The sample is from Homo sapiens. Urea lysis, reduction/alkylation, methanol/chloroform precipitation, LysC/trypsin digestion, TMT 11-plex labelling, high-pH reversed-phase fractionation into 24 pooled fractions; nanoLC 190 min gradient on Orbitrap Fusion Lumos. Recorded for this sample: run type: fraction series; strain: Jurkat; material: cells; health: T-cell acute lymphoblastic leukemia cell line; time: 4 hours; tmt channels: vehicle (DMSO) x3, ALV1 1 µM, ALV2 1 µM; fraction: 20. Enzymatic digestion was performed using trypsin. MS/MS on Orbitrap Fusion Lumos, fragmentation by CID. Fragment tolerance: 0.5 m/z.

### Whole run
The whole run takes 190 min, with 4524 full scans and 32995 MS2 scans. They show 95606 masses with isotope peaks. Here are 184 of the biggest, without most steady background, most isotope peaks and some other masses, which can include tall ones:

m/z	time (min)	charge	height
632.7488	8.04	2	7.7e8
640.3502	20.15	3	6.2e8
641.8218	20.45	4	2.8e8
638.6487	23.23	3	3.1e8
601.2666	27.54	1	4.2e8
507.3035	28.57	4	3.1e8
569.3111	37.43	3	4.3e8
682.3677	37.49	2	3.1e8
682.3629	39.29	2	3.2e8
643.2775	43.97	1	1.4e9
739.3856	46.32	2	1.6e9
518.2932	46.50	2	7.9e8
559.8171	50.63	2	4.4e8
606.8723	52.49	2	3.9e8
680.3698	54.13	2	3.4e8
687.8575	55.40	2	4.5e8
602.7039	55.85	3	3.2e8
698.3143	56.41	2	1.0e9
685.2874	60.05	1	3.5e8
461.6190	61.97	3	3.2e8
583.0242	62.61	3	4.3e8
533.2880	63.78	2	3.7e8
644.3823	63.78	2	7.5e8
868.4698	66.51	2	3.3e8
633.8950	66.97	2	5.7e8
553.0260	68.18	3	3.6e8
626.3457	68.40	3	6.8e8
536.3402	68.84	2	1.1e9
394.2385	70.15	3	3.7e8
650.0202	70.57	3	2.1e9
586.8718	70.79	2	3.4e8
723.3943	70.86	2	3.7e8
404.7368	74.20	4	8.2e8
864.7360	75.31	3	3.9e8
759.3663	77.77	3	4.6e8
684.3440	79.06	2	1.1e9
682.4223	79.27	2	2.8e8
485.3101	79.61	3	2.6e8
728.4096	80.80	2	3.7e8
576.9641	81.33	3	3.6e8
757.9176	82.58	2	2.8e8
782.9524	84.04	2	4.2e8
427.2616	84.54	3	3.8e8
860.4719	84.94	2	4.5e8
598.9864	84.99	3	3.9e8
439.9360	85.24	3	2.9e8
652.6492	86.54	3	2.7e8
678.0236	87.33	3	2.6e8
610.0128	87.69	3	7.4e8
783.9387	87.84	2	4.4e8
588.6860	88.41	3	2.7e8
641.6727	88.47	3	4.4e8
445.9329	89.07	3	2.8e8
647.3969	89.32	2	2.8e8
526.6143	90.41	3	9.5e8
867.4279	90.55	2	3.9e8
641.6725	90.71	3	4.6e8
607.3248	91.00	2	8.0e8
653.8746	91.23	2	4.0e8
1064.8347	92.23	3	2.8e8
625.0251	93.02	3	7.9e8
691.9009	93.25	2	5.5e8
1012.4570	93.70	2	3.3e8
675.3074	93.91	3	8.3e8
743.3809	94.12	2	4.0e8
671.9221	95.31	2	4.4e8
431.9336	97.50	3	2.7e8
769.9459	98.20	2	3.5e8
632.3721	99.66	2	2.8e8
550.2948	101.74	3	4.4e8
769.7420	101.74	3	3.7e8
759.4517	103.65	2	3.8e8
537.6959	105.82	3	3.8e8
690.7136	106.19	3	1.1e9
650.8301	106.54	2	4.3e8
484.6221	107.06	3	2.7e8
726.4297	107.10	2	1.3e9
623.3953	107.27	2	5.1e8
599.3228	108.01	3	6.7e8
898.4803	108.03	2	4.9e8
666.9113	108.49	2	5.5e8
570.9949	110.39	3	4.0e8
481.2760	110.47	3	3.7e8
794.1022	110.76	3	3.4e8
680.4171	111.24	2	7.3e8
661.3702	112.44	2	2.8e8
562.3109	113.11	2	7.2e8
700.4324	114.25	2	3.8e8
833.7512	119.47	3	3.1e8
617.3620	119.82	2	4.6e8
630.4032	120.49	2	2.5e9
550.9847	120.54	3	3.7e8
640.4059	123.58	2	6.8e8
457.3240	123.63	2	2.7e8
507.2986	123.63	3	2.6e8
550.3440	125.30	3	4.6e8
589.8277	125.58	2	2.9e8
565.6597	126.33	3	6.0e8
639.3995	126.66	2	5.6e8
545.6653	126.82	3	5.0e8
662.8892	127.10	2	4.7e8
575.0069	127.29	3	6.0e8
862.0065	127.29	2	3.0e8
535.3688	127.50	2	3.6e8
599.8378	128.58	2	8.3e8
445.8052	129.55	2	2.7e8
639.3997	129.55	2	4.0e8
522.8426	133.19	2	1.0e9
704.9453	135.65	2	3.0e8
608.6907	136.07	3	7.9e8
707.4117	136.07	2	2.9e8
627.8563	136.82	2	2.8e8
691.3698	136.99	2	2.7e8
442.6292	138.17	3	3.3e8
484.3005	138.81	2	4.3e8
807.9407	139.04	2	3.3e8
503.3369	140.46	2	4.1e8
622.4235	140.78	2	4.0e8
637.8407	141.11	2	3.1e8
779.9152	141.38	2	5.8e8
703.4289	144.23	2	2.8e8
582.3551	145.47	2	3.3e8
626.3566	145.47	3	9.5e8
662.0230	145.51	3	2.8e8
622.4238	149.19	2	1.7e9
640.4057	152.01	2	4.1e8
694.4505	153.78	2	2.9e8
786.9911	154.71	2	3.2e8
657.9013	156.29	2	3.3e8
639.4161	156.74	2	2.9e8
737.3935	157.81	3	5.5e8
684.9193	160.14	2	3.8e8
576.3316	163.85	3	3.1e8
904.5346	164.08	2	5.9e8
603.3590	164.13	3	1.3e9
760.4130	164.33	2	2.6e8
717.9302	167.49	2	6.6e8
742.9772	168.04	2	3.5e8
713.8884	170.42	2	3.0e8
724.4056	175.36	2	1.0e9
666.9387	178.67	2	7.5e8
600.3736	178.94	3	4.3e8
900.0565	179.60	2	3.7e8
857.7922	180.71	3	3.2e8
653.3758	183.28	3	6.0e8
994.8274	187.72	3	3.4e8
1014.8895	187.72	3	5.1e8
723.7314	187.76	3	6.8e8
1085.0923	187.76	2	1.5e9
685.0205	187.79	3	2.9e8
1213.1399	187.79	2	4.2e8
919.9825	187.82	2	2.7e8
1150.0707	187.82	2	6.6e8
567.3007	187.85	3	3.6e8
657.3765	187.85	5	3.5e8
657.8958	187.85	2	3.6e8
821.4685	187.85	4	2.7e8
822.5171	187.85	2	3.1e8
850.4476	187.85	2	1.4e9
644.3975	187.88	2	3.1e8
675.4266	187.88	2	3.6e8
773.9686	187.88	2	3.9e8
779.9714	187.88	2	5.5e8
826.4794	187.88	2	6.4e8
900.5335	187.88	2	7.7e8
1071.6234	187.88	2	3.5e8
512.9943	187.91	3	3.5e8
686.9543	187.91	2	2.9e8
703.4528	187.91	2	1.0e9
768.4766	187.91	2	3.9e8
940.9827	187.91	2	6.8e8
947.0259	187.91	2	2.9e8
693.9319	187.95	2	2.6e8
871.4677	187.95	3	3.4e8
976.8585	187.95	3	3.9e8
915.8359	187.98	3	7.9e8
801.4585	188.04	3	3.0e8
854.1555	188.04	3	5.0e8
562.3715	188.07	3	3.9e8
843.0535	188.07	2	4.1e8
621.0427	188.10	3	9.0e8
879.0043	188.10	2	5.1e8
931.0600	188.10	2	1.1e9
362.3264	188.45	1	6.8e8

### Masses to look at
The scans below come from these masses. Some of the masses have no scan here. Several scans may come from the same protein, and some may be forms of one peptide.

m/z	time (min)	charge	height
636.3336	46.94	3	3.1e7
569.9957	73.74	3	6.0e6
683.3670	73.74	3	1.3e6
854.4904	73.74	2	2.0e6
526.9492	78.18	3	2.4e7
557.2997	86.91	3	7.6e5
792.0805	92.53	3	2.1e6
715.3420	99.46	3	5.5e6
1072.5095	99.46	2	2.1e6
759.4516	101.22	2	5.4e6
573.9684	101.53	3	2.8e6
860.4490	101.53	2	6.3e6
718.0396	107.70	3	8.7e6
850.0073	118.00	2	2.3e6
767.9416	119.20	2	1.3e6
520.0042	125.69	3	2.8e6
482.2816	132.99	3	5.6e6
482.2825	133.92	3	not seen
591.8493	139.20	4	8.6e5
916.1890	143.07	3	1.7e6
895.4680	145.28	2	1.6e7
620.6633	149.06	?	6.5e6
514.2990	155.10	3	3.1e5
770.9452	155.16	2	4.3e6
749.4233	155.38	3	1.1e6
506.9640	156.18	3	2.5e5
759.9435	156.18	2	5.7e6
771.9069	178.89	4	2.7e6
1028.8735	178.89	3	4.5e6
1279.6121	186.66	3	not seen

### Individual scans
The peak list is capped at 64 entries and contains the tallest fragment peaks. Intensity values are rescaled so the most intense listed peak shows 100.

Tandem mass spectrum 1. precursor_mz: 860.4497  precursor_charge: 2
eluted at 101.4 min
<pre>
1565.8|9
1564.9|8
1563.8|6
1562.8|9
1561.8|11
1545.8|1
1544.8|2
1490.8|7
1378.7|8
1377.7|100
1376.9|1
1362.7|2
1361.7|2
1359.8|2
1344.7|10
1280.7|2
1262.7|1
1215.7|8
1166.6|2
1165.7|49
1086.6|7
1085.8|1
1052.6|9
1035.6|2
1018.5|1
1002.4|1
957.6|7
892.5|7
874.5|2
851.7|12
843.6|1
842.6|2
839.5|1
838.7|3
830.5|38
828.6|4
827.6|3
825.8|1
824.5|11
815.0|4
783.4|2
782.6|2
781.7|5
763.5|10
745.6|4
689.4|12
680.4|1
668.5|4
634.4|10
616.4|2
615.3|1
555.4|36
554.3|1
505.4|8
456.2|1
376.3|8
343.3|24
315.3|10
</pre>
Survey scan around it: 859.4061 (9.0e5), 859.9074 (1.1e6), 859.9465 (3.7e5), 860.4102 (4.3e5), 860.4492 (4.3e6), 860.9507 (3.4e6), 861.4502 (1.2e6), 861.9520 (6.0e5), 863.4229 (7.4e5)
Rank 1: (+229.16)-LPDLC(+57.02)EEEEK(+229.16)
How sure: 99%
What each peak is: y1 +K(+229.16) at 376.3, y2 +E at 505.4, y3 +E at 634.4, y4 +E at 763.5, y5 +E at 892.5, y6 +C(+57.02) at 1052.6, y7 +L at 1165.7, y9 +PD at 1377.7, y9++ at 689.4, b1 +(+229.16)-L at 343.3, b3 +PD at 555.4, b4 +L at 668.5, b5 +C(+57.02) at 828.6, b6 +E at 957.6, b7 +E at 1086.6, b8 +E at 1215.7, b9 +E at 1344.7, y4-H2O at 745.6, y5-H2O at 874.5, y9-H2O at 1359.8, a1 at 315.3, parent-H2O++ at 851.7, y7 iso1 at 1166.6, y9 iso1 at 1378.7

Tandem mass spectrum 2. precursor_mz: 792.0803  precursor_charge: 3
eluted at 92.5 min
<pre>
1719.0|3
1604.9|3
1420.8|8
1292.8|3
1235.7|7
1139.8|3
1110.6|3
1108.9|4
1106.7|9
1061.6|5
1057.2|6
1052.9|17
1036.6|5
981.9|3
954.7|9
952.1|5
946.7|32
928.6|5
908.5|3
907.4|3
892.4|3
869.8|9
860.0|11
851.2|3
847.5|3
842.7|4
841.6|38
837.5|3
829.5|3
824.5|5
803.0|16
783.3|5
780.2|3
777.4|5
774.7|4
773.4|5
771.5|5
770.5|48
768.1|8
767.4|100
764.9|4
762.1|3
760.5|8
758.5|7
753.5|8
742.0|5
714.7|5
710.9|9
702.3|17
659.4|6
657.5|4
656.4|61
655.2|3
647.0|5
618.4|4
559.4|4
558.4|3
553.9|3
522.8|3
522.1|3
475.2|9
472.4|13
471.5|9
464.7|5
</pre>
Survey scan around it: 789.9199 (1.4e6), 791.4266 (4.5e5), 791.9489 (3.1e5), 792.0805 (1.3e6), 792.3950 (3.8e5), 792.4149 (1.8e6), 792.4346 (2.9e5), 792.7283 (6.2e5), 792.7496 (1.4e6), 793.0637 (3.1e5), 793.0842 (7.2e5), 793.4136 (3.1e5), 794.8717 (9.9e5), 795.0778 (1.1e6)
Rank 1: (+229.16)-AGISTTSVC(+57.02)EGQIANPSPISR
How sure: 99%
What each peak is: y4 at 472.4, y5 +S at 559.4, y6 +P at 656.4, y7 +N at 770.5, y8 +A at 841.6, y9 +I at 954.7, y11 +GQ at 1139.8, b3 +(+229.16)-AGI at 471.5, b4 +S at 558.4, b5 +T at 659.4, b6 +T at 760.5, b7 +S at 847.5, b8 +V at 946.7, b9 +C(+57.02) at 1106.7, b10 +E at 1235.7, b10++ at 618.4, b11 +G at 1292.8, b11++ at 647.0, b12 +Q at 1420.8, b12++ at 710.9, b13++ +I at 767.4, b14 +A at 1604.9, b14++ at 803.0, b15 +N at 1719.0, b15++ at 860.0, b16++ +P at 908.5, b17++ +S at 952.1, b19++ +PI at 1057.2, y7-NH3 at 753.5, b7-H2O at 829.5, b8-H2O at 928.6, b13-H2O++ at 758.5, b12-H2O++ or b12-NH3++ at 702.3, y6 iso1 at 657.5, y7 iso1 at 771.5, y8 iso1 at 842.7

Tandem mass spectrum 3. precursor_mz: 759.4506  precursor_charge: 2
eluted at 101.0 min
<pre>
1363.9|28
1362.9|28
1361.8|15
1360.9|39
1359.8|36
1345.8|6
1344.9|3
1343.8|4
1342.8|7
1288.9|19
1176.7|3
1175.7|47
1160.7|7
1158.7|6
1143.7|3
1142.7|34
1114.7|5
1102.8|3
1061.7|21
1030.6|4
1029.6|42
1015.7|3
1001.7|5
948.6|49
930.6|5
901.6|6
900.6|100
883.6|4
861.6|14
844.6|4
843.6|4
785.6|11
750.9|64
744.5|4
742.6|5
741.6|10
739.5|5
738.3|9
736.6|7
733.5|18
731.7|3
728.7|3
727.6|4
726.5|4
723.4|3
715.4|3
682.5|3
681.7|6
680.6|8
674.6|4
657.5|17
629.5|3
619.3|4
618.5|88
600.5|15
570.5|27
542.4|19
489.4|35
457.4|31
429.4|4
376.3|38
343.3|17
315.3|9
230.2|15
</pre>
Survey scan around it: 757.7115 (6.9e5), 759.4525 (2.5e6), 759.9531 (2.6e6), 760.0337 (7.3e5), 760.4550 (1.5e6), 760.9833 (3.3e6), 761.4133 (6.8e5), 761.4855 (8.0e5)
Rank 1: (+229.16)-LNLSQDEIK(+229.16)
How sure: 99%
What each peak is: y1 +K(+229.16) at 376.3, y2 +I at 489.4, y3 +E at 618.5, y4 +D at 733.5, y5 +Q at 861.6, y6 +S at 948.6, y7 +L at 1061.7, y8 +N at 1175.7, b1 +(+229.16)-L at 343.3, b2 +N at 457.4, b3 +L at 570.5, b4 +S at 657.5, b5 +Q at 785.6, b6 +D at 900.6, b7 +E at 1029.6, b8 +I at 1142.7, y3-H2O at 600.5, y4-H2O at 715.4, y5-H2O at 843.6, y6-H2O at 930.6, y8-NH3 at 1158.7, b6-NH3 at 883.6, a1 at 315.3, a2 at 429.4, a3 at 542.4, a4 at 629.5, a7 at 1001.7, a8 at 1114.7, parent-H2O++ at 750.9, y3 iso1 at 619.3, b6 iso1 at 901.6, b7 iso1 at 1030.6, b8 iso1 at 1143.7, y8 iso1 at 1176.7

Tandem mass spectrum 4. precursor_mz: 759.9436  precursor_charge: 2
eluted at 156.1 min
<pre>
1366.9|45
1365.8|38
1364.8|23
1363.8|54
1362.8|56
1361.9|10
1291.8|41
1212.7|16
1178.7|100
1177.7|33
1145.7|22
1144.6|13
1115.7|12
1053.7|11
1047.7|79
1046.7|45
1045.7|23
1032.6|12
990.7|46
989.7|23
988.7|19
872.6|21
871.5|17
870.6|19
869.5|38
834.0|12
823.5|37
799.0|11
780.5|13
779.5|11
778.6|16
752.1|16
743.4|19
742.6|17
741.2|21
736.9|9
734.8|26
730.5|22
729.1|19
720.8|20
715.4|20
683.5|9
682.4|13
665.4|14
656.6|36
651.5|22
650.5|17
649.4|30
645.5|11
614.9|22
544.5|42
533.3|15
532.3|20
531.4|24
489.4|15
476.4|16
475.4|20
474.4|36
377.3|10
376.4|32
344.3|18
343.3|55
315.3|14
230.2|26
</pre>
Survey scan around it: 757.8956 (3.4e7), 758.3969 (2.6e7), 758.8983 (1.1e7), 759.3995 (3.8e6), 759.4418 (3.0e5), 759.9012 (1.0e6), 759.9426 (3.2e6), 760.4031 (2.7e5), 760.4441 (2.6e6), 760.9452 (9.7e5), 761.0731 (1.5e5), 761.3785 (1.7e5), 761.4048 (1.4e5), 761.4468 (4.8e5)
Rank 1: (+229.16)-LMGPIEC(+57.02)LK(+229.16)
How sure: 90%
What each peak is: y1 +K(+229.16) at 376.4, y2 +L at 489.4, y3 +C(+57.02) at 649.4, y4 +E at 778.6, y6 +PI at 988.7, y7 +G at 1045.7, b1 +(+229.16)-L at 343.3, b2 +M at 474.4, b3 +G at 531.4, a1 at 315.3, a8 at 1115.7, y1 iso1 at 377.3

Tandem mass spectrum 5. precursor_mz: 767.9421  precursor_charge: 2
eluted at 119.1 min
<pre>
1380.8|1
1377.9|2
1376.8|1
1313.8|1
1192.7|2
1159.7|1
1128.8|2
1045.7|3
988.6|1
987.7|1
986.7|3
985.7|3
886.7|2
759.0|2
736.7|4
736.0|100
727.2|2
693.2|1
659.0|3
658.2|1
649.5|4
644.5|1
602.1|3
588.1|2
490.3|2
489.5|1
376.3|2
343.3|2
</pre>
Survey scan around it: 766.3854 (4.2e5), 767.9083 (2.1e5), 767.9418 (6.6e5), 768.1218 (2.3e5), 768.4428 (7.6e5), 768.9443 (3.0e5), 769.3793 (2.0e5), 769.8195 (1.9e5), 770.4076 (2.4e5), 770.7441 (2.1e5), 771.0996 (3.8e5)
Against scan 4, the neutral mass is about 16.00 Da heavier. The peaks in common include that scan's b1, y2, y3 and y7. Moved by the same mass: that scan's b2 to 490.3.
Rank 1: (+229.16)-LM(+15.99)GPIEC(+57.02)LK(+229.16)
How sure: 90%
What each peak is: y2 +LK(+229.16) at 489.5, y3 +C(+57.02) at 649.5, y7 at 1045.7, y8 +M(+15.99) at 1192.7, b1 +(+229.16)-L at 343.3, b2 +M(+15.99) at 490.3, b4 +GP at 644.5, b6 +IE at 886.7, b8 +C(+57.02)L at 1159.7, parent-H2O++ at 759.0

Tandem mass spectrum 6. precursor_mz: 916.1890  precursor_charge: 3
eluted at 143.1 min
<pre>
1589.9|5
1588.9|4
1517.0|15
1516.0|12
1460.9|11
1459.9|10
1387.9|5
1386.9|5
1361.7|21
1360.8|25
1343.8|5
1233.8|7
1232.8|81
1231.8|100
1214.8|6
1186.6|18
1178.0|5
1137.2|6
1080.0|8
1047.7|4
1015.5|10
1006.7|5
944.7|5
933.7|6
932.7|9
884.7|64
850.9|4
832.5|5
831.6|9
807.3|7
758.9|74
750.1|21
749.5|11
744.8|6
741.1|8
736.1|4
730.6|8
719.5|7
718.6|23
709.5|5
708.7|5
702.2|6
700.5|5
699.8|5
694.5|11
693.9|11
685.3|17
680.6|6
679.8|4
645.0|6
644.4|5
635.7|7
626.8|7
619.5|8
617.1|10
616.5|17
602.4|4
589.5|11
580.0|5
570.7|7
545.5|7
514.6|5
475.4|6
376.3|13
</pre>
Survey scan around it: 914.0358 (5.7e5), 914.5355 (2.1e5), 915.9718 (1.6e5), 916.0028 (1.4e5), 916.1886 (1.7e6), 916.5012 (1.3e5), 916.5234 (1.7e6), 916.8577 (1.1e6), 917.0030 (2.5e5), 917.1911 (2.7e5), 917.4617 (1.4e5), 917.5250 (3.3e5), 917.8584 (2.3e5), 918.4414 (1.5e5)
Rank 1: TLTGK(+229.16)TITLEVEPSDTIENVK(+229.16)
How sure: 99%
What each peak is: y1 +K(+229.16) at 376.3, y2 +V at 475.4, y3 +N at 589.5, y4 +E at 718.6, y6 +TI at 932.7, y7 +D at 1047.7, y9 +PS at 1231.8, y9++ at 616.5, y10 +E at 1360.8, y11 +V at 1459.9, y12 +E at 1588.9, b7 at 944.7, b9++ +TL at 580.0, b10++ +E at 644.4, b11 +V at 1386.9, b11++ at 693.9, b12 +E at 1516.0, b12++ at 758.9, b17++ at 1015.5, b20++ +ENV at 1186.6, y4-H2O at 700.5, y9-NH3 at 1214.8, y10-NH3 at 1343.8, b11-H2O++ at 685.3, b12-H2O++ at 749.5, y11++ or b5 at 730.6, y5 or b6 at 831.6, y4 iso1 at 719.5, y6 iso1 at 933.7, y9 iso1 at 1232.8, y10 iso1 at 1361.7, y11 iso1 at 1460.9, y12 iso1 at 1589.9

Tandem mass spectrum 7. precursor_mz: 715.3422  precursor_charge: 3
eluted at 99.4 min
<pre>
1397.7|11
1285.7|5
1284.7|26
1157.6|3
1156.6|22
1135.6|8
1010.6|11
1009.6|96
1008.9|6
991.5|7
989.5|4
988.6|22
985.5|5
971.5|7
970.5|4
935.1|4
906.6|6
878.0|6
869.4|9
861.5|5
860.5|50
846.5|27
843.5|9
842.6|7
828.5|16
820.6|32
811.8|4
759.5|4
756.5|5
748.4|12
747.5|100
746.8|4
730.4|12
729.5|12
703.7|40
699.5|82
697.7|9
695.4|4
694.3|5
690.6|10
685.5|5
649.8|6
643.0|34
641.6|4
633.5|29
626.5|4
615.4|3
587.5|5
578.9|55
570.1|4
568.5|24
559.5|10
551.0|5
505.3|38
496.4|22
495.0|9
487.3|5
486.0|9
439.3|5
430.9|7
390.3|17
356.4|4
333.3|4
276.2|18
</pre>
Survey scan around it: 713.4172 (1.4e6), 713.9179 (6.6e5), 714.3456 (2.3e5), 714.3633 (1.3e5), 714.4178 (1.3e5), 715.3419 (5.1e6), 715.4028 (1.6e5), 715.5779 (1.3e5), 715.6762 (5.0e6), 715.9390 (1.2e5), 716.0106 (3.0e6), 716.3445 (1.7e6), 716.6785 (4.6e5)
Rank 1: (+229.16)-IEDDGSYFQINQDGGTR
How sure: 99%
What each peak is: y2 +TR at 276.2, y3 +G at 333.3, y4 +G at 390.3, y5 +D at 505.3, y6 +Q at 633.5, y7 +N at 747.5, y8 +I at 860.5, y8++ at 430.9, y9 +Q at 988.6, y9++ at 495.0, y10 +F at 1135.6, y10++ at 568.5, y11++ +Y at 649.8, b3 +(+229.16)-IED at 587.5, b5 +DG at 759.5, b6 +S at 846.5, b7 +Y at 1009.6, b8 +F at 1156.6, b8++ at 578.9, b9 +Q at 1284.7, b9++ at 643.0, b10 +I at 1397.7, b10++ at 699.5, b11++ +N at 756.5, b12++ +Q at 820.6, b13++ +D at 878.0, b14++ +G at 906.6, b15++ +G at 935.1, b16++ +T at 985.5, y6-H2O at 615.4, y7-H2O at 729.5, y8-H2O at 842.6, y8-NH3 at 843.5, y9-H2O at 970.5, y9-NH3 at 971.5, y9-H2O++ at 486.0, b6-H2O at 828.5, b7-H2O at 991.5, b10-H2O++ at 690.6, y10-H2O++ or a3 at 559.5, y7 iso1 at 748.4, y8 iso1 at 861.5, y9 iso1 at 989.5, b7 iso1 at 1010.6, b8 iso1 at 1157.6, b9 iso1 at 1285.7

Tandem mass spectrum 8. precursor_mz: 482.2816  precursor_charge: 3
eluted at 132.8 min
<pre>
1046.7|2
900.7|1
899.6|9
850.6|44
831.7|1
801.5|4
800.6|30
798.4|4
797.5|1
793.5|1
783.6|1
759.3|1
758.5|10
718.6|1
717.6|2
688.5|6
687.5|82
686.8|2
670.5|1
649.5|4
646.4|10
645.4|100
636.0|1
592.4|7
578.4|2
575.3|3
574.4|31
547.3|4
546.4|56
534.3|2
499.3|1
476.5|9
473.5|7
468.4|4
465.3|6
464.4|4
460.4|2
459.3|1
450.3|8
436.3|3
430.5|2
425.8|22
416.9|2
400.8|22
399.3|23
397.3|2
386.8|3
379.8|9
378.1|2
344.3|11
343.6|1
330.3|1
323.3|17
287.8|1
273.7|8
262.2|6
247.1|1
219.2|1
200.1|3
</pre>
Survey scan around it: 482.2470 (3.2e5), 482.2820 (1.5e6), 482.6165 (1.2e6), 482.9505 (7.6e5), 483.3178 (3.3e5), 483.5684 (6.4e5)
Rank 1: (+229.16)-VMNLIVFHSR
How sure: 99%
What each peak is: y2 +SR at 262.2, y3 +H at 399.3, y3++ at 200.1, y4 +F at 546.4, y4++ at 273.7, y5 +V at 645.4, y5++ at 323.3, y6 +I at 758.5, y6++ at 379.8, y7++ +L at 436.3, b2 +(+229.16)-VM at 460.4, b3 +N at 574.4, b4 +L at 687.5, b4++ at 344.3, b5 +I at 800.6, b5++ at 400.8, b6 +V at 899.6, b6++ at 450.3, b7 +F at 1046.7, b8++ +H at 592.4, parent-H2O+++ at 476.5, y4 iso1 at 547.3, b3 iso1 at 575.3, y5 iso1 at 646.4, b4 iso1 at 688.5, y6 iso1 at 759.3, b5 iso1 at 801.5, b6 iso1 at 900.7

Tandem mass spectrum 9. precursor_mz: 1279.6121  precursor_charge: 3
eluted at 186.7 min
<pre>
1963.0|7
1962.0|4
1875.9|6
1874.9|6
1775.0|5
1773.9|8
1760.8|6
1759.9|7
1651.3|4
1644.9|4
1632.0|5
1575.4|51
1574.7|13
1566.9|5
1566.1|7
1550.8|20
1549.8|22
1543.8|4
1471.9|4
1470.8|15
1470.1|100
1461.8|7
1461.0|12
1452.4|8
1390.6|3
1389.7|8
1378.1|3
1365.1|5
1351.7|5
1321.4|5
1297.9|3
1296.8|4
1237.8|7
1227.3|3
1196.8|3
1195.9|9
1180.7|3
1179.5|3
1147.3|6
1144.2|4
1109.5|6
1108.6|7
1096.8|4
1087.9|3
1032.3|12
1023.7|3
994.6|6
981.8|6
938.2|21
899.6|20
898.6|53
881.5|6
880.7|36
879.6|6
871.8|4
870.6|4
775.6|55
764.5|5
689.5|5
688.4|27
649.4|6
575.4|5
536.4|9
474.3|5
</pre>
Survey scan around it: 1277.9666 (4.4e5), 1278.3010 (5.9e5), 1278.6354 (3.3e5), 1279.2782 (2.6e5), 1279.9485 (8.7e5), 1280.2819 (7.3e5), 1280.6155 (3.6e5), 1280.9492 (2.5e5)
Rank 1: (+229.16)-EDTIPIPSLTSC(+57.02)TETSDPLPTNENDDDIC(+57.02)K(+229.16) via the M+1 peak
How sure: 65%
Next best: (+229.16)-EDTIPIPSLTSC(+57.02)TETSDPLPTN(+0.98)ENDDDIC(+57.02)K(+229.16) 30%
The extra dalton could be deamidation or an isotope peak.
What each peak is for the first candidate: y2 +C(+57.02)K(+229.16) at 536.4, y3 +I at 649.4, y4 +D at 764.5, y5 +D at 879.6, y6 +D at 994.6, y7 +N at 1108.6, y9 +NE at 1351.7, y11 +PT at 1549.8, y11++ at 775.6, y13 +PL at 1759.9, y16++ +TSD at 1032.3, y17++ +E at 1096.8, y18++ +T at 1147.3, y19++ +C(+57.02) at 1227.3, y21++ +TS at 1321.4, y24++ +PSL at 1470.1, y26++ +PI at 1574.7, b2 +(+229.16)-ED at 474.3, b3 +T at 575.4, b4 +I at 688.4, b6 +PI at 898.6, b9 +PSL at 1195.9, b10 +T at 1296.8, b12 +SC(+57.02) at 1543.8, b14 +TE at 1773.9, b19++ at 1144.2, y24-H2O++ at 1461.0, a6 at 870.6, y13++ or b6-H2O at 880.7, b15++ or y14++ at 938.2, b4 iso1 at 689.5, b6 iso1 at 899.6, y7 iso1 at 1109.5, b9 iso1 at 1196.8, b10 iso1 at 1297.9, y11 iso1 at 1550.8, y13 iso1 at 1760.8, b14 iso1 at 1775.0

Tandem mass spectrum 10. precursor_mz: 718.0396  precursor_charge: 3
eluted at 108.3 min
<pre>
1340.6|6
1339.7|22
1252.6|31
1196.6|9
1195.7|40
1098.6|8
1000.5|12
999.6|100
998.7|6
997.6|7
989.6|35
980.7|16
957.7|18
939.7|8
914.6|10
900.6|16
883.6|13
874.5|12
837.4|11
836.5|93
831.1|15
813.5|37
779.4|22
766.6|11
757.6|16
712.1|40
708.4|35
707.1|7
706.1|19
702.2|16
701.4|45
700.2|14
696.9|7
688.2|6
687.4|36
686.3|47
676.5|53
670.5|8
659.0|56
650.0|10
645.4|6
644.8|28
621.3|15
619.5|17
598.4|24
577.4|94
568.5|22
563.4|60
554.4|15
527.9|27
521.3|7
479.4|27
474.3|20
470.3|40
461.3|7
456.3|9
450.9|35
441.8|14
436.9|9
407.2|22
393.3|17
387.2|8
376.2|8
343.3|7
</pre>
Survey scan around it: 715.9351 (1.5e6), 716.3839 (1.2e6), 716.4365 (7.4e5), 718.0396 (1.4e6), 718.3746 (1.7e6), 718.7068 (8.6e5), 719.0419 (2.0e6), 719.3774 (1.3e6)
Rank 1: (+229.16)-ILYGHSGPVYGASFSPDR
How sure: 99%
What each peak is: y3 +PDR at 387.2, y4 +S at 474.3, y5 +F at 621.3, y6 +S at 708.4, y7 +A at 779.4, y8 +G at 836.5, y9 +Y at 999.6, y10 +V at 1098.6, y11 +P at 1195.7, y11++ at 598.4, y12 +G at 1252.6, y13 +S at 1339.7, y13++ at 670.5, b1 +(+229.16)-I at 343.3, b3 +LY at 619.5, b4 +G at 676.5, b5 +H at 813.5, b5++ at 407.2, b6 +S at 900.6, b6++ at 450.9, b7 +G at 957.7, b7++ at 479.4, b8++ +P at 527.9, b9++ +V at 577.4, b10++ +Y at 659.0, b13++ +GAS at 766.6, b15++ +FS at 883.6, b17++ +PD at 989.6, b7-H2O at 939.7, b9-H2O++ at 568.5, b10-H2O++ at 650.0, b13-H2O++ at 757.6, b14-H2O++ at 831.1, b17-H2O++ at 980.7, b2 or y4-H2O at 456.3, parent-H2O+++ at 712.1, y8 iso1 at 837.4, y9 iso1 at 1000.5, y11 iso1 at 1196.6, y13 iso1 at 1340.6

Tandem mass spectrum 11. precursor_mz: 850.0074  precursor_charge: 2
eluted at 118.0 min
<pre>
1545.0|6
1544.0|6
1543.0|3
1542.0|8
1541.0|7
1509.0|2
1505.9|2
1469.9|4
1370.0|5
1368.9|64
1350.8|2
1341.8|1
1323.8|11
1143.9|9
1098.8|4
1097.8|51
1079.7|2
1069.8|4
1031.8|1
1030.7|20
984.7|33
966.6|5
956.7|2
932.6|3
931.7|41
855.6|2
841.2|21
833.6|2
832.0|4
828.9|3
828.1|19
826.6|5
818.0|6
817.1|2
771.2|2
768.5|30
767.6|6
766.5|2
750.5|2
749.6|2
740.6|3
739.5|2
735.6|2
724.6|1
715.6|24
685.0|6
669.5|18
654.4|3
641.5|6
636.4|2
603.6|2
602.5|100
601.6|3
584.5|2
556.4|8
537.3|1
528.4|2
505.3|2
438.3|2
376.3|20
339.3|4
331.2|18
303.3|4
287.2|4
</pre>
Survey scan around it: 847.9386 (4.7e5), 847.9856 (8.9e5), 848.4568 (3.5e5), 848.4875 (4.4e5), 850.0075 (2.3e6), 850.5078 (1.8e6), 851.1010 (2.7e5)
Rank 1: (+229.16)-TPQLVSEIPEK(+229.16)
How sure: 99%
What each peak is: y1 +K(+229.16) at 376.3, y3 +PE at 602.5, y4 +I at 715.6, y6 +SE at 931.7, y7 +V at 1030.7, y8 +L at 1143.9, y10 +PQ at 1368.9, y10++ at 685.0, b1 +(+229.16)-T at 331.2, b3 +PQ at 556.4, b4 +L at 669.5, b5 +V at 768.5, b6 +S at 855.6, b7 +E at 984.7, b8 +I at 1097.8, b10 +PE at 1323.8, y5-H2O at 826.6, y10-H2O at 1350.8, b7-H2O at 966.6, b8-H2O at 1079.7, a1 at 303.3, a3 at 528.4, a4 at 641.5, a5 at 740.6, a8 at 1069.8, parent-H2O++ at 841.2, y3 iso1 at 603.6, y6 iso1 at 932.6, y7 iso1 at 1031.8, b8 iso1 at 1098.8, y10 iso1 at 1370.0

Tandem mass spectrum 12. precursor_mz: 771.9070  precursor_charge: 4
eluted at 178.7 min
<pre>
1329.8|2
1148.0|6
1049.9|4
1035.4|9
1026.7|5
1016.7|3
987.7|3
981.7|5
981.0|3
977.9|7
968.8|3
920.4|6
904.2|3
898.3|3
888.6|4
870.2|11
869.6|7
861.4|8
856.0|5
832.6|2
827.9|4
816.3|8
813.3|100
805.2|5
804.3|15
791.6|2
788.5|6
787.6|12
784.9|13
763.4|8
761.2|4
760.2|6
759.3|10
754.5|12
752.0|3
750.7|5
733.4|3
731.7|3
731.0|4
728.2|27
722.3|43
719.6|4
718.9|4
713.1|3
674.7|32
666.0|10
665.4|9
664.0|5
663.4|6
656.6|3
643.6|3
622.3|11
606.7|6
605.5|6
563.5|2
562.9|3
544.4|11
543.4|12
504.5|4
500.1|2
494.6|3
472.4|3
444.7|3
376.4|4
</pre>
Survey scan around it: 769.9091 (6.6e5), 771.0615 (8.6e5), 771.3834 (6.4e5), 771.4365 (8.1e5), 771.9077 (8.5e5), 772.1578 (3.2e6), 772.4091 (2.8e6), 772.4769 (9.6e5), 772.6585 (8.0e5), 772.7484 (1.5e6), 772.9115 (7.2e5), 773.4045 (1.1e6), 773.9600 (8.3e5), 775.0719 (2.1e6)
Rank 1: (+229.16)-LEAPFTQDDTLGLENSHPVWTQK(+229.16)
How sure: 99%
What each peak is: y1 +K(+229.16) at 376.4, y2 +Q at 504.5, y3 +T at 605.5, y4 +W at 791.6, y6 +PV at 987.7, y10++ at 728.2, y11++ +L at 784.9, y12++ +G at 813.3, y13++ +L at 869.6, y16++ +DDT at 1035.4, b2 +(+229.16)-LE at 472.4, b3 +A at 543.4, b5 +PF at 787.6, b6 +T at 888.6, b7 +Q at 1016.7, b10++ +DDT at 674.7, b11++ +L at 731.0, b12++ +G at 759.3, b13++ +L at 816.3, b16++ +ENS at 981.0, b4-H2O at 622.3, b11-H2O++ at 722.3, y12-H2O++ or y12-NH3++ at 804.3, b5 iso1 at 788.5

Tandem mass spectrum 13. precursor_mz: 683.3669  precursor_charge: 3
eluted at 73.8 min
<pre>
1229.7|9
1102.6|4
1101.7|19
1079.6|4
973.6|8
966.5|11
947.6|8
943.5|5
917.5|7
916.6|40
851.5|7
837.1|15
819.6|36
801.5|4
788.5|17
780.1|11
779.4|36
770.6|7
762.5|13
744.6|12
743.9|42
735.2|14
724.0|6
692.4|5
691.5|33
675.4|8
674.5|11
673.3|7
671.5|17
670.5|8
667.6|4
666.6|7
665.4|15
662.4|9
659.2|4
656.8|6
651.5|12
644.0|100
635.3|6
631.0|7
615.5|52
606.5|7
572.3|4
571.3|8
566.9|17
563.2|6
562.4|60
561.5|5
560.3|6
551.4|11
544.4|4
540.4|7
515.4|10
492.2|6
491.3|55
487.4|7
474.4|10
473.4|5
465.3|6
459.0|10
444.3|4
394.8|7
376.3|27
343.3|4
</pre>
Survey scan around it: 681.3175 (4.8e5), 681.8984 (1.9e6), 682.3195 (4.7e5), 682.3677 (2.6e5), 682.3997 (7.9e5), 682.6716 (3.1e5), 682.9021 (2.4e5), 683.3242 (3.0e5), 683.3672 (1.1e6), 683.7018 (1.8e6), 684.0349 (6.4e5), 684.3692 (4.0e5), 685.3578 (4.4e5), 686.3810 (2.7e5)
Rank 1: (+229.16)-LTAC(+57.02)LQGQQGAEADK(+229.16)
How sure: 99%
What each peak is: y1 +K(+229.16) at 376.3, y2 +D at 491.3, y3 +A at 562.4, y4 +E at 691.5, y5 +A at 762.5, y6 +G at 819.6, y7 +Q at 947.6, y9++ +GQ at 566.9, y10++ +Q at 631.0, b1 +(+229.16)-L at 343.3, b2 +T at 444.3, b3 +A at 515.4, b4 +C(+57.02) at 675.4, b5 +L at 788.5, b6 +Q at 916.6, b6++ at 459.0, b7 +G at 973.6, b8 +Q at 1101.7, b8++ at 551.4, b9 +Q at 1229.7, b9++ at 615.5, b10++ +G at 644.0, b12++ +AE at 743.9, b13++ +A at 779.4, b14++ +D at 837.1, y2-H2O at 473.4, y3-H2O at 544.4, y4-NH3 at 674.5, y6-H2O at 801.5, y7-H2O++ at 465.3, b9-H2O++ at 606.5, b11-H2O++ at 670.5, b12-H2O++ at 735.2, y7++ or y2-NH3 at 474.4, y2 iso1 at 492.2, y3 iso1 at 563.2, y4 iso1 at 692.4, b6 iso1 at 917.5, b8 iso1 at 1102.6

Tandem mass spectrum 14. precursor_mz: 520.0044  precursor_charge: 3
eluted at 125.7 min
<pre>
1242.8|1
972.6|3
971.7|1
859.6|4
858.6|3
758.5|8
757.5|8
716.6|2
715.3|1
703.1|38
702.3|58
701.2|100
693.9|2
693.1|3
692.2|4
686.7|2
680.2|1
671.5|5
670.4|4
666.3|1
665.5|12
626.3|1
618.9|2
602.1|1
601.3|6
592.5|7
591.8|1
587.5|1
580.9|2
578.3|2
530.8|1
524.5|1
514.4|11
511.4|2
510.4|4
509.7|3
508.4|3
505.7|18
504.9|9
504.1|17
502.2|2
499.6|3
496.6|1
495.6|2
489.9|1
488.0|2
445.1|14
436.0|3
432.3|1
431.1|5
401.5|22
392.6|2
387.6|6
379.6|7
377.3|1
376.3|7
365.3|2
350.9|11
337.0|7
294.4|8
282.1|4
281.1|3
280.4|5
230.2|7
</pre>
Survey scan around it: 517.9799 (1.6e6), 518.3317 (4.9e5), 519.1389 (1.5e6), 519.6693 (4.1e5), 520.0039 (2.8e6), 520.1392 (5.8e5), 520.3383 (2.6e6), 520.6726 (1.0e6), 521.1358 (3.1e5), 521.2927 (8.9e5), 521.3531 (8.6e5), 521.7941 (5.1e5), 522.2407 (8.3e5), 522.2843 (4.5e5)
Rank 1: (+229.16)-K(+229.16)LTSFFK(+229.16)
How sure: 98%
What each peak is: y1 +K(+229.16) at 376.3, y3 +FF at 670.4, y4 +S at 757.5, y5 +T at 858.6, b1++ +(+229.16)-K(+229.16) at 294.4, b2++ +L at 350.9, b3++ +T at 401.5, b4++ +S at 445.1, parent-H2O+++ at 514.4, y1 iso1 at 377.3

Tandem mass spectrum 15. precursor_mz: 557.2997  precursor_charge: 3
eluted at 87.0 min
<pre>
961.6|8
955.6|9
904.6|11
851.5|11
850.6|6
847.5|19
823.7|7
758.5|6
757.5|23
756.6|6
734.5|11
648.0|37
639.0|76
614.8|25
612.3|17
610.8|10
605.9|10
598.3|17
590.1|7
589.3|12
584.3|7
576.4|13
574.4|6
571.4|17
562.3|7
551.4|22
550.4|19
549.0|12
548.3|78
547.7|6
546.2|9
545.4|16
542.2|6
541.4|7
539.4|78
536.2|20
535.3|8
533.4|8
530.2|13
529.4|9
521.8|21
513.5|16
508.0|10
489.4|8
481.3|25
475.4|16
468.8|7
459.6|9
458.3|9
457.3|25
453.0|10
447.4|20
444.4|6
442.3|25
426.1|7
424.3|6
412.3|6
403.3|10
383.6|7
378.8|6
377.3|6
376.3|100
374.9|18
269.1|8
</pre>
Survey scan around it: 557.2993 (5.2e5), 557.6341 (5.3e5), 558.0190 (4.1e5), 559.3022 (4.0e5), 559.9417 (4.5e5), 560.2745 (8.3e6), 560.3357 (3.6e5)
Rank 1: (+229.16)-C(+57.02)ALC(+57.02)IGGM(+15.99)SVK(+229.16)
How sure: 99%
What each peak is: y1 +K(+229.16) at 376.3, y2 +V at 475.4, y3 +S at 562.3, y6++ +GGM(+15.99) at 412.3, y7++ +I at 468.8, y8++ +C(+57.02) at 549.0, b3 +(+229.16)-C(+57.02)AL at 574.4, b4 +C(+57.02) at 734.5, b5 +I at 847.5, b5++ at 424.3, b6 +G at 904.6, b6++ at 453.0, b7 +G at 961.6, b7++ at 481.3, b9++ +M(+15.99)S at 598.3, b10++ +V at 648.0, y3-NH3 at 545.4, b10-H2O++ at 639.0, parent-H2O+++ at 551.4, y1 iso1 at 377.3

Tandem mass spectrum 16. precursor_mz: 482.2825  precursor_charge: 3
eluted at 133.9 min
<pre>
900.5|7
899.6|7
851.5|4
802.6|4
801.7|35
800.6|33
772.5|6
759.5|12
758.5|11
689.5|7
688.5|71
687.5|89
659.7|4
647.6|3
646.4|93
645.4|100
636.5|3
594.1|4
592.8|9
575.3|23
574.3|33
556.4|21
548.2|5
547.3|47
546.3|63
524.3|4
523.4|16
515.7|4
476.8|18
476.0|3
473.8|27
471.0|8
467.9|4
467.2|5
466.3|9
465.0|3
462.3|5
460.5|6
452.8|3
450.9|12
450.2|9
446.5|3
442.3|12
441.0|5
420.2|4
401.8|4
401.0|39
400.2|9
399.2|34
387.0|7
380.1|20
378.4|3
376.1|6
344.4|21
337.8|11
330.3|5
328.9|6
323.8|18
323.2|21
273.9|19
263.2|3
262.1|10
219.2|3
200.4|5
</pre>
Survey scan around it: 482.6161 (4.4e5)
The same precursor as scan 8. Shared peaks include that scan's y2, y3, y4, y4++, y5, y5++, y6 and y6++.
Rank 1: (+229.16)-VMNLIVFHSR
How sure: 99%
What each peak is: y2 +SR at 262.1, y3 +H at 399.2, y4 +F at 546.3, y4++ at 273.9, y5 +V at 645.4, y5++ at 323.2, y6 +I at 758.5, y6++ at 380.1, b2 +(+229.16)-VM at 460.5, b3 +N at 574.3, b4 +L at 687.5, b4++ at 344.4, b5 +I at 800.6, b5++ at 401.0, b6 +V at 899.6, b6++ at 450.2, b8++ +FH at 592.8, b2-H2O at 442.3, b3-H2O at 556.4, y3 iso1 at 400.2

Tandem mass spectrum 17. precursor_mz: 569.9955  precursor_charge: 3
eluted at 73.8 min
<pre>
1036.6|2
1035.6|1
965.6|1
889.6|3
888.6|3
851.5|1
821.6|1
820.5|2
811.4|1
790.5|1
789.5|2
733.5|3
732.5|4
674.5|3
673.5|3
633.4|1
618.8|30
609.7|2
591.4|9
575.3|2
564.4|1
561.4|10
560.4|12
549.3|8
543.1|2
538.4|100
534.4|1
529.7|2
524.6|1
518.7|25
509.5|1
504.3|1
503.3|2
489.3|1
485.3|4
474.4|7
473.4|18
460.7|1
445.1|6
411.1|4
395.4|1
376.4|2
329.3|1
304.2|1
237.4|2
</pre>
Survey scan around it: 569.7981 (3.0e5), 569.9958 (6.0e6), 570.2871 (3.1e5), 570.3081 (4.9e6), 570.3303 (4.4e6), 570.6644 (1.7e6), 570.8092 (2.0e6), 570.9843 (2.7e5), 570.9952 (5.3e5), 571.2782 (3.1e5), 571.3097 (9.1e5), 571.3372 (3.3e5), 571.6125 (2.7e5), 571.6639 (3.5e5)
Rank 1: (+229.16)-SGSTAVGVM(+15.99)ISPK(+229.16)
How sure: 99%
What each peak is: y2 +PK(+229.16) at 473.4, y3 +S at 560.4, y4 +I at 673.5, y5++ +M(+15.99) at 411.1, y8++ +VGV at 538.4, b6 at 732.5, b7 +G at 789.5, b8 +V at 888.6, b8++ at 445.1, b9 +M(+15.99) at 1035.6, b9++ at 518.7, b11++ +IS at 618.8, y2 iso1 at 474.4

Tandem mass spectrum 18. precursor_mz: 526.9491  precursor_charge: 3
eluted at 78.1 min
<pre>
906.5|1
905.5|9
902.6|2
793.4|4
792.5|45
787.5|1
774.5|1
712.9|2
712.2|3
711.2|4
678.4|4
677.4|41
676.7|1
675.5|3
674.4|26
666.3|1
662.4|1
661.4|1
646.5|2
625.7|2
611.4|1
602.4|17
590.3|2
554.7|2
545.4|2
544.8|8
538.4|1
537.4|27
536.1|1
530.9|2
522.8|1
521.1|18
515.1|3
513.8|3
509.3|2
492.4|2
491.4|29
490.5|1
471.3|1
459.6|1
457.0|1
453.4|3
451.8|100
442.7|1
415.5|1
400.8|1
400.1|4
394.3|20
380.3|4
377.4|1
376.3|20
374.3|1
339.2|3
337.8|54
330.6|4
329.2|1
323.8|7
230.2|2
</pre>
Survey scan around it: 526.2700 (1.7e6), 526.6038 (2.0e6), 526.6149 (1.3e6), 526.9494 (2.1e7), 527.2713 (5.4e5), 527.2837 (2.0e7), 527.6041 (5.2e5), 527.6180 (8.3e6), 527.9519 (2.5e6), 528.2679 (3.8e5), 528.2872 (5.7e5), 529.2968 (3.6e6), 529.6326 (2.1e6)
Rank 1: (+229.16)-GSYHLDWDK(+229.16)
How sure: 99%
What each peak is: y1 +K(+229.16) at 376.3, y2 +D at 491.4, y3 +W at 677.4, y3++ at 339.2, y4 +D at 792.5, y5 +L at 905.5, y5++ at 453.4, b3 +(+229.16)-GSY at 537.4, b4 +H at 674.4, b4++ at 337.8, b5++ +L at 394.3, b6++ +D at 451.8, b7++ +W at 544.8, b8++ +D at 602.4, a3 at 509.3, parent-H2O+++ at 521.1, y1 iso1 at 377.4, y2 iso1 at 492.4, b3 iso1 at 538.4, b4 iso1 at 675.5, y3 iso1 at 678.4, y4 iso1 at 793.4, y5 iso1 at 906.5

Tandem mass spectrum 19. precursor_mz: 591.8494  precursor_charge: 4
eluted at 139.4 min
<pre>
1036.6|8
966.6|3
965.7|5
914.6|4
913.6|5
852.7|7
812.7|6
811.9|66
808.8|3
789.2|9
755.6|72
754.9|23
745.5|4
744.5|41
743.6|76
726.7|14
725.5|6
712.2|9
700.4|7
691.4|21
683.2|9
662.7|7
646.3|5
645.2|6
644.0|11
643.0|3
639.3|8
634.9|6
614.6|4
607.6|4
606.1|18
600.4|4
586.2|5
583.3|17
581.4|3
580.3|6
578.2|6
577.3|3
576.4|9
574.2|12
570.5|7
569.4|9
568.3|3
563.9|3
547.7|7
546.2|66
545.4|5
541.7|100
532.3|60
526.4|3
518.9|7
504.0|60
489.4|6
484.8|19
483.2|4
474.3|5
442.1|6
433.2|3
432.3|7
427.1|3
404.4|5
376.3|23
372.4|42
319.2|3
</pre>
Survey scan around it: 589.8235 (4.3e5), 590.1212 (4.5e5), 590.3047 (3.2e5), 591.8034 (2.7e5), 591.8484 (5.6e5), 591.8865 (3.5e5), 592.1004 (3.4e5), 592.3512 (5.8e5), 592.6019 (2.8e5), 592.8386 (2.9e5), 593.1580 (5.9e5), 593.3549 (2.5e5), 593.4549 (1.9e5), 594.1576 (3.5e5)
Rank 1: (+229.16)-GIHHPTPIQIQGIPTILSGR
How sure: 99%
What each peak is: y3 +SGR at 319.2, y4 +L at 432.3, y5 +I at 545.4, y7 +PT at 743.6, y9 +GI at 913.6, b9++ at 606.1, b11++ +IQ at 726.7, b11+++ at 484.8, b12++ +G at 754.9, b12+++ at 504.0, b13++ +I at 811.9, b17+++ at 683.2, y7-H2O at 725.5, a2 or y7++ at 372.4, b13+++ or b8++ at 541.7, y7 iso1 at 744.5

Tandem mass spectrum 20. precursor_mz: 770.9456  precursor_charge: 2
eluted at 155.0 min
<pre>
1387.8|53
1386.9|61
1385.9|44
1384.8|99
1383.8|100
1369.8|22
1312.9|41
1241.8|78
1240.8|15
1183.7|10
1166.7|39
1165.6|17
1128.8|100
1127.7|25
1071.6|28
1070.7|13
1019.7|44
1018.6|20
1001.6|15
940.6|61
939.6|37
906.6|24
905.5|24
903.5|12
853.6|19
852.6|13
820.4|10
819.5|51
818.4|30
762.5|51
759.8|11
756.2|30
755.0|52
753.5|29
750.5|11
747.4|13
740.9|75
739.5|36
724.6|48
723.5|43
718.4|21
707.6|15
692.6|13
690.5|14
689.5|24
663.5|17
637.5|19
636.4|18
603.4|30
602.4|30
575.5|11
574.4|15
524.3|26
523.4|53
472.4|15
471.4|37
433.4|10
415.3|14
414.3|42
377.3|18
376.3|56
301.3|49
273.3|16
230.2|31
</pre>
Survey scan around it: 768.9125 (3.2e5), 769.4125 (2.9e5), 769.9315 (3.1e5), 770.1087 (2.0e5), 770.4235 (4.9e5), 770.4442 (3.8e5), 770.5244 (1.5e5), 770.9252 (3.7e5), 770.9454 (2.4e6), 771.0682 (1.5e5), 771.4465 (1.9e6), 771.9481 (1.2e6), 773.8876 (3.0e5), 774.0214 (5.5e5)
Rank 1: (+229.16)-ALGMSESLFK(+229.16)
How sure: 99%
What each peak is: y1 +K(+229.16) at 376.3, y2 +F at 523.4, y3 +L at 636.4, y4 +S at 723.5, y5 +E at 852.6, y6 +S at 939.6, y7 +M at 1070.7, y8 +G at 1127.7, y9 +L at 1240.8, b1 +(+229.16)-A at 301.3, b2 +L at 414.3, b3 +G at 471.4, b4 +M at 602.4, b5 +S at 689.5, b6 +E at 818.4, b7 +S at 905.5, b8 +L at 1018.6, b9 +F at 1165.6, a1 at 273.3, a4 at 574.4, y1 iso1 at 377.3, b2 iso1 at 415.3, b3 iso1 at 472.4, b5 iso1 at 690.5

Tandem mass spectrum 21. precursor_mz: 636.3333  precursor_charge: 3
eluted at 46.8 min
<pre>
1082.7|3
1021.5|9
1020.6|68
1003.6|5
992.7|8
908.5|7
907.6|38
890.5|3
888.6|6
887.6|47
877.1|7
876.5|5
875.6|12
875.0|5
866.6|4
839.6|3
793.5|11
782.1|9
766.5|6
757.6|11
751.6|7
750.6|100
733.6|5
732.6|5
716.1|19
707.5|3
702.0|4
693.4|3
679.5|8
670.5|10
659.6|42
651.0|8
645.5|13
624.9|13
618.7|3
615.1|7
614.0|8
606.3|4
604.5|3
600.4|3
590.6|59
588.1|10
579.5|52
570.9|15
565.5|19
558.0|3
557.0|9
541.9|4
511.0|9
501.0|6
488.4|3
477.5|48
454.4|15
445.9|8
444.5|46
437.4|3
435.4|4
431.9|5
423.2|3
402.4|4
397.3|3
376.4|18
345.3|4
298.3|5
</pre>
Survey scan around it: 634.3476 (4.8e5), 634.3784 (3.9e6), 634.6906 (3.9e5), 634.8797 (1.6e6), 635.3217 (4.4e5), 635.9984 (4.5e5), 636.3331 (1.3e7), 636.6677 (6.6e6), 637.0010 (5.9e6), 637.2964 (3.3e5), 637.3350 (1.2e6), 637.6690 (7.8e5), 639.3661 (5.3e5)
Rank 1: (+229.16)-DGYNNNIHC(+57.02)LTK(+229.16)
How sure: 99%
What each peak is: y1 +K(+229.16) at 376.4, y2 +T at 477.5, y3 +L at 590.6, y4 +C(+57.02) at 750.6, y5 +H at 887.6, y5++ at 444.5, y6++ +I at 501.0, y11++ at 782.1, b1 +(+229.16)-D at 345.3, b2 +G at 402.4, b3 +Y at 565.5, b4 +N at 679.5, b5 +N at 793.5, b6 +N at 907.6, b6++ at 454.4, b7 +I at 1020.6, b7++ at 511.0, b8++ +H at 579.5, b9++ +C(+57.02) at 659.6, b10++ +L at 716.1, b11++ +T at 766.5, y4-H2O at 732.6, y4-NH3 at 733.6, b6-NH3 at 890.5, b7-NH3 at 1003.6, b11-H2O++ at 757.6, y4 iso1 at 751.6, y5 iso1 at 888.6, b6 iso1 at 908.5, b7 iso1 at 1021.5

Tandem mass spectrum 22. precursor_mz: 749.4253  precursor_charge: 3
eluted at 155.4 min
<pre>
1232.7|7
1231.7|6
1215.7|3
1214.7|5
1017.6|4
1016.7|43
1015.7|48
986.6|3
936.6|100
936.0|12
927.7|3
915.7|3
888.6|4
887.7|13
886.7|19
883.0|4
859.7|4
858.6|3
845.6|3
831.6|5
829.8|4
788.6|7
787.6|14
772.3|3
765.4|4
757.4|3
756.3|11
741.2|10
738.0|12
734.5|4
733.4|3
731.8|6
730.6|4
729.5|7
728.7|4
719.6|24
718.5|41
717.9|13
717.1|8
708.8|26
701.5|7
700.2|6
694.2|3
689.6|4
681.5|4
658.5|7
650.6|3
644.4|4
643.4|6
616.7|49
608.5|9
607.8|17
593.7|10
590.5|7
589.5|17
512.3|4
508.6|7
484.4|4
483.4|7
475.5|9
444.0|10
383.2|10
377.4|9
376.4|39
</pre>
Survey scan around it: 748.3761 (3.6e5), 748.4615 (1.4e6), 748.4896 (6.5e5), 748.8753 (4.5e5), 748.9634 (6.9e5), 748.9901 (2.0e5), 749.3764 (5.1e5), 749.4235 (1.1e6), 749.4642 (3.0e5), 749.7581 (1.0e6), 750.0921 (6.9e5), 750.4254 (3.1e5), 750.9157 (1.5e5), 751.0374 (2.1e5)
Compared with scan 6, the neutral mass is about 500.29 Da lighter. The peaks in common include scan 6's y1, y2, y3, y4, y9 and y9++. Shifted by that mass, divided by the ion's charge: scan 6's b11++ to 444.0 (b6++ here), b12 to 1015.7 (b7 here), b20++ to 936.0 (b15++ here).
Rank 1: (+229.16)-TITLEVEPSDTIENVK(+229.16)
How sure: 99%
What each peak is: y1 +K(+229.16) at 376.4, y2 +V at 475.5, y3 +N at 589.5, y4 +E at 718.5, y5 +I at 831.6, y9 at 1231.7, y9++ at 616.7, b4 at 658.5, b5 +E at 787.6, b6++ +V at 444.0, b7 +E at 1015.7, b11++ at 708.8, b15++ at 936.0, y4-NH3 at 701.5, y9-NH3 at 1214.7, b6 or b14++ at 886.7, y1 iso1 at 377.4, y3 iso1 at 590.5, y4 iso1 at 719.6, b5 iso1 at 788.6, y9-NH3 iso1 at 1215.7

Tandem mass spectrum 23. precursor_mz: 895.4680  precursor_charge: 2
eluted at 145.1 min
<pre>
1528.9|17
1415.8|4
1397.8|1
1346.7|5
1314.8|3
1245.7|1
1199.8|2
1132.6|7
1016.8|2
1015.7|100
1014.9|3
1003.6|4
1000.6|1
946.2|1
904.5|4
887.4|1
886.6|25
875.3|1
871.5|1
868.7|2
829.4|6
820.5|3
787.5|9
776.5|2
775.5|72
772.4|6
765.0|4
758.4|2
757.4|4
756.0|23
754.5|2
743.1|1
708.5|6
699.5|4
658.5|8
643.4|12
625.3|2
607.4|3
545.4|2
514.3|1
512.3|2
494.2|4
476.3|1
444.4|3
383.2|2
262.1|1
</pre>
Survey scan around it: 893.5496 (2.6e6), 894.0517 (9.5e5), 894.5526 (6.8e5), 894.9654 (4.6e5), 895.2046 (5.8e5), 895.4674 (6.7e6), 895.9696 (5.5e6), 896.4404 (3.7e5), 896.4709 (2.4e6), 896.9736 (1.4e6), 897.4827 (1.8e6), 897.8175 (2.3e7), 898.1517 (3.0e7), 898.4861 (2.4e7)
Relative to scan 22, this peptide measures about 456.33 Da lighter. The peaks in common include scan 22's b4, b5 and b7. Moved by the same mass: that scan's y9 to 775.5 (y7 here).
Rank 1: (+229.16)-TITLEVEPSDTIEN
How sure: 99%
What each peak is: y4 at 476.3, y7 +PSD at 775.5, y8 +E at 904.5, y9 +V at 1003.6, y10 +E at 1132.6, y12 +TL at 1346.7, b2 +(+229.16)-TI at 444.4, b3 +T at 545.4, b4 +L at 658.5, b5 +E at 787.5, b6 +V at 886.6, b7 +E at 1015.7, b9 +PS at 1199.8, b10 +D at 1314.8, b11 +T at 1415.8, b12 +I at 1528.9, y7-H2O at 757.4, b11-H2O at 1397.8, y7 iso1 at 776.5, b7 iso1 at 1016.8

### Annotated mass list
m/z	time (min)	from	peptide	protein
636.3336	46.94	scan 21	(+229.16)-DGYNNNIHC(+57.02)LTK(+229.16)	NCKAP1L
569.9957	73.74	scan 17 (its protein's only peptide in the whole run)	(+229.16)-SGSTAVGVM(+15.99)ISPK(+229.16)	PPM1B (rests on one peptide)
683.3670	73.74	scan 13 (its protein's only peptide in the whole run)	(+229.16)-LTAC(+57.02)LQGQQGAEADK(+229.16)	ARHGAP44 (rests on one peptide)
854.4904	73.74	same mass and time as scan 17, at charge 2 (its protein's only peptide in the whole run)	(+229.16)-SGSTAVGVM(+15.99)ISPK(+229.16)	PPM1B (rests on one peptide)
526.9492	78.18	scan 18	(+229.16)-GSYHLDWDK(+229.16)	TACC3
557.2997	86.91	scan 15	(+229.16)-C(+57.02)ALC(+57.02)IGGM(+15.99)SVK(+229.16)	DDX41
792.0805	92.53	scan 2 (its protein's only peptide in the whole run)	(+229.16)-AGISTTSVC(+57.02)EGQIANPSPISR	FAM222B (rests on one peptide)
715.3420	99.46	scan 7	(+229.16)-IEDDGSYFQINQDGGTR	CIAO3
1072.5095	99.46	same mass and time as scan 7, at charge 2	(+229.16)-IEDDGSYFQINQDGGTR	CIAO3
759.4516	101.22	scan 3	(+229.16)-LNLSQDEIK(+229.16)	DNA2
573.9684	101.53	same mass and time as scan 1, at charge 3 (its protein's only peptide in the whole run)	(+229.16)-LPDLC(+57.02)EEEEK(+229.16)	ZC4H2 (rests on one peptide)
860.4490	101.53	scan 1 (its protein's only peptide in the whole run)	(+229.16)-LPDLC(+57.02)EEEEK(+229.16)	ZC4H2 (rests on one peptide)
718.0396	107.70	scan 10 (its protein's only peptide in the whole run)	(+229.16)-ILYGHSGPVYGASFSPDR	TAF5 (rests on one peptide)
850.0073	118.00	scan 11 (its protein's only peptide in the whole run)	(+229.16)-TPQLVSEIPEK(+229.16)	RPGR (rests on one peptide)
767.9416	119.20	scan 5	(+229.16)-LM(+15.99)GPIEC(+57.02)LK(+229.16)	NCKAP1L
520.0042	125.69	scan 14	(+229.16)-K(+229.16)LTSFFK(+229.16)	CIAO3
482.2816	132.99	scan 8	(+229.16)-VMNLIVFHSR	NCKAP1L
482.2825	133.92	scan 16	(+229.16)-VMNLIVFHSR	NCKAP1L
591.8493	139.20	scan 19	(+229.16)-GIHHPTPIQIQGIPTILSGR	DDX41
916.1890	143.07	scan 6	TLTGK(+229.16)TITLEVEPSDTIENVK(+229.16)	UBC (or a close relative)
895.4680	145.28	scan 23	(+229.16)-TITLEVEPSDTIEN	UBC (or a close relative)
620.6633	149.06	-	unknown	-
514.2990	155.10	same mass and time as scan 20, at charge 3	(+229.16)-ALGMSESLFK(+229.16)	DNA2
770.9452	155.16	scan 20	(+229.16)-ALGMSESLFK(+229.16)	DNA2
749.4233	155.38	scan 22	(+229.16)-TITLEVEPSDTIENVK(+229.16)	UBC (or a close relative)
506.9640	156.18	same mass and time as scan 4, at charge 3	(+229.16)-LMGPIEC(+57.02)LK(+229.16)	NCKAP1L
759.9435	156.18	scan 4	(+229.16)-LMGPIEC(+57.02)LK(+229.16)	NCKAP1L
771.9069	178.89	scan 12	(+229.16)-LEAPFTQDDTLGLENSHPVWTQK(+229.16)	TACC3
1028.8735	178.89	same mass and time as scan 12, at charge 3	(+229.16)-LEAPFTQDDTLGLENSHPVWTQK(+229.16)	TACC3
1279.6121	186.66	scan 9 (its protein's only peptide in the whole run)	(+229.16)-EDTIPIPSLTSC(+57.02)TETSDPLPTNENDDDIC(+57.02)K(+229.16) via the M+1 peak (uncertain)	EIF4G3 (rests on one peptide)

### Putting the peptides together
- Scans 3 and 20: 2 peptides of DNA replication ATP-dependent helicase/nuclease DNA2 (DNA2, P51530). These scans cover residues 199-207 and 802-811 of its 1060 residues.
- Scans 4, 5, 8, 16 and 21: 3 peptides of Nck-associated protein 1-like (NCKAP1L, P55160). These scans cover residues 514-523, 936-944 and 1024-1035 of its 1127 residues.
- Scans 6, 22 and 23: 3 peptides of Polyubiquitin-C (UBC, P0CG48). These scans cover residues 7-27 of its 685 residues. Each could also come from a close relative.
- Scans 7 and 14: 2 peptides of Cytosolic iron-sulfur assembly component 3 (CIAO3, Q9H6Q4). These scans cover residues 43-59 and 138-144 of its 476 residues.
- Scans 12 and 18: 2 peptides of Transforming acidic coiled-coil-containing protein 3 (TACC3, Q9Y6A5). These scans cover residues 78-100 and 401-409 of its 838 residues.
- Scans 15 and 19: 2 peptides of Probable ATP-dependent RNA helicase DDX41 (DDX41, Q9UJV9). These scans cover residues 200-219 and 294-304 of its 622 residues.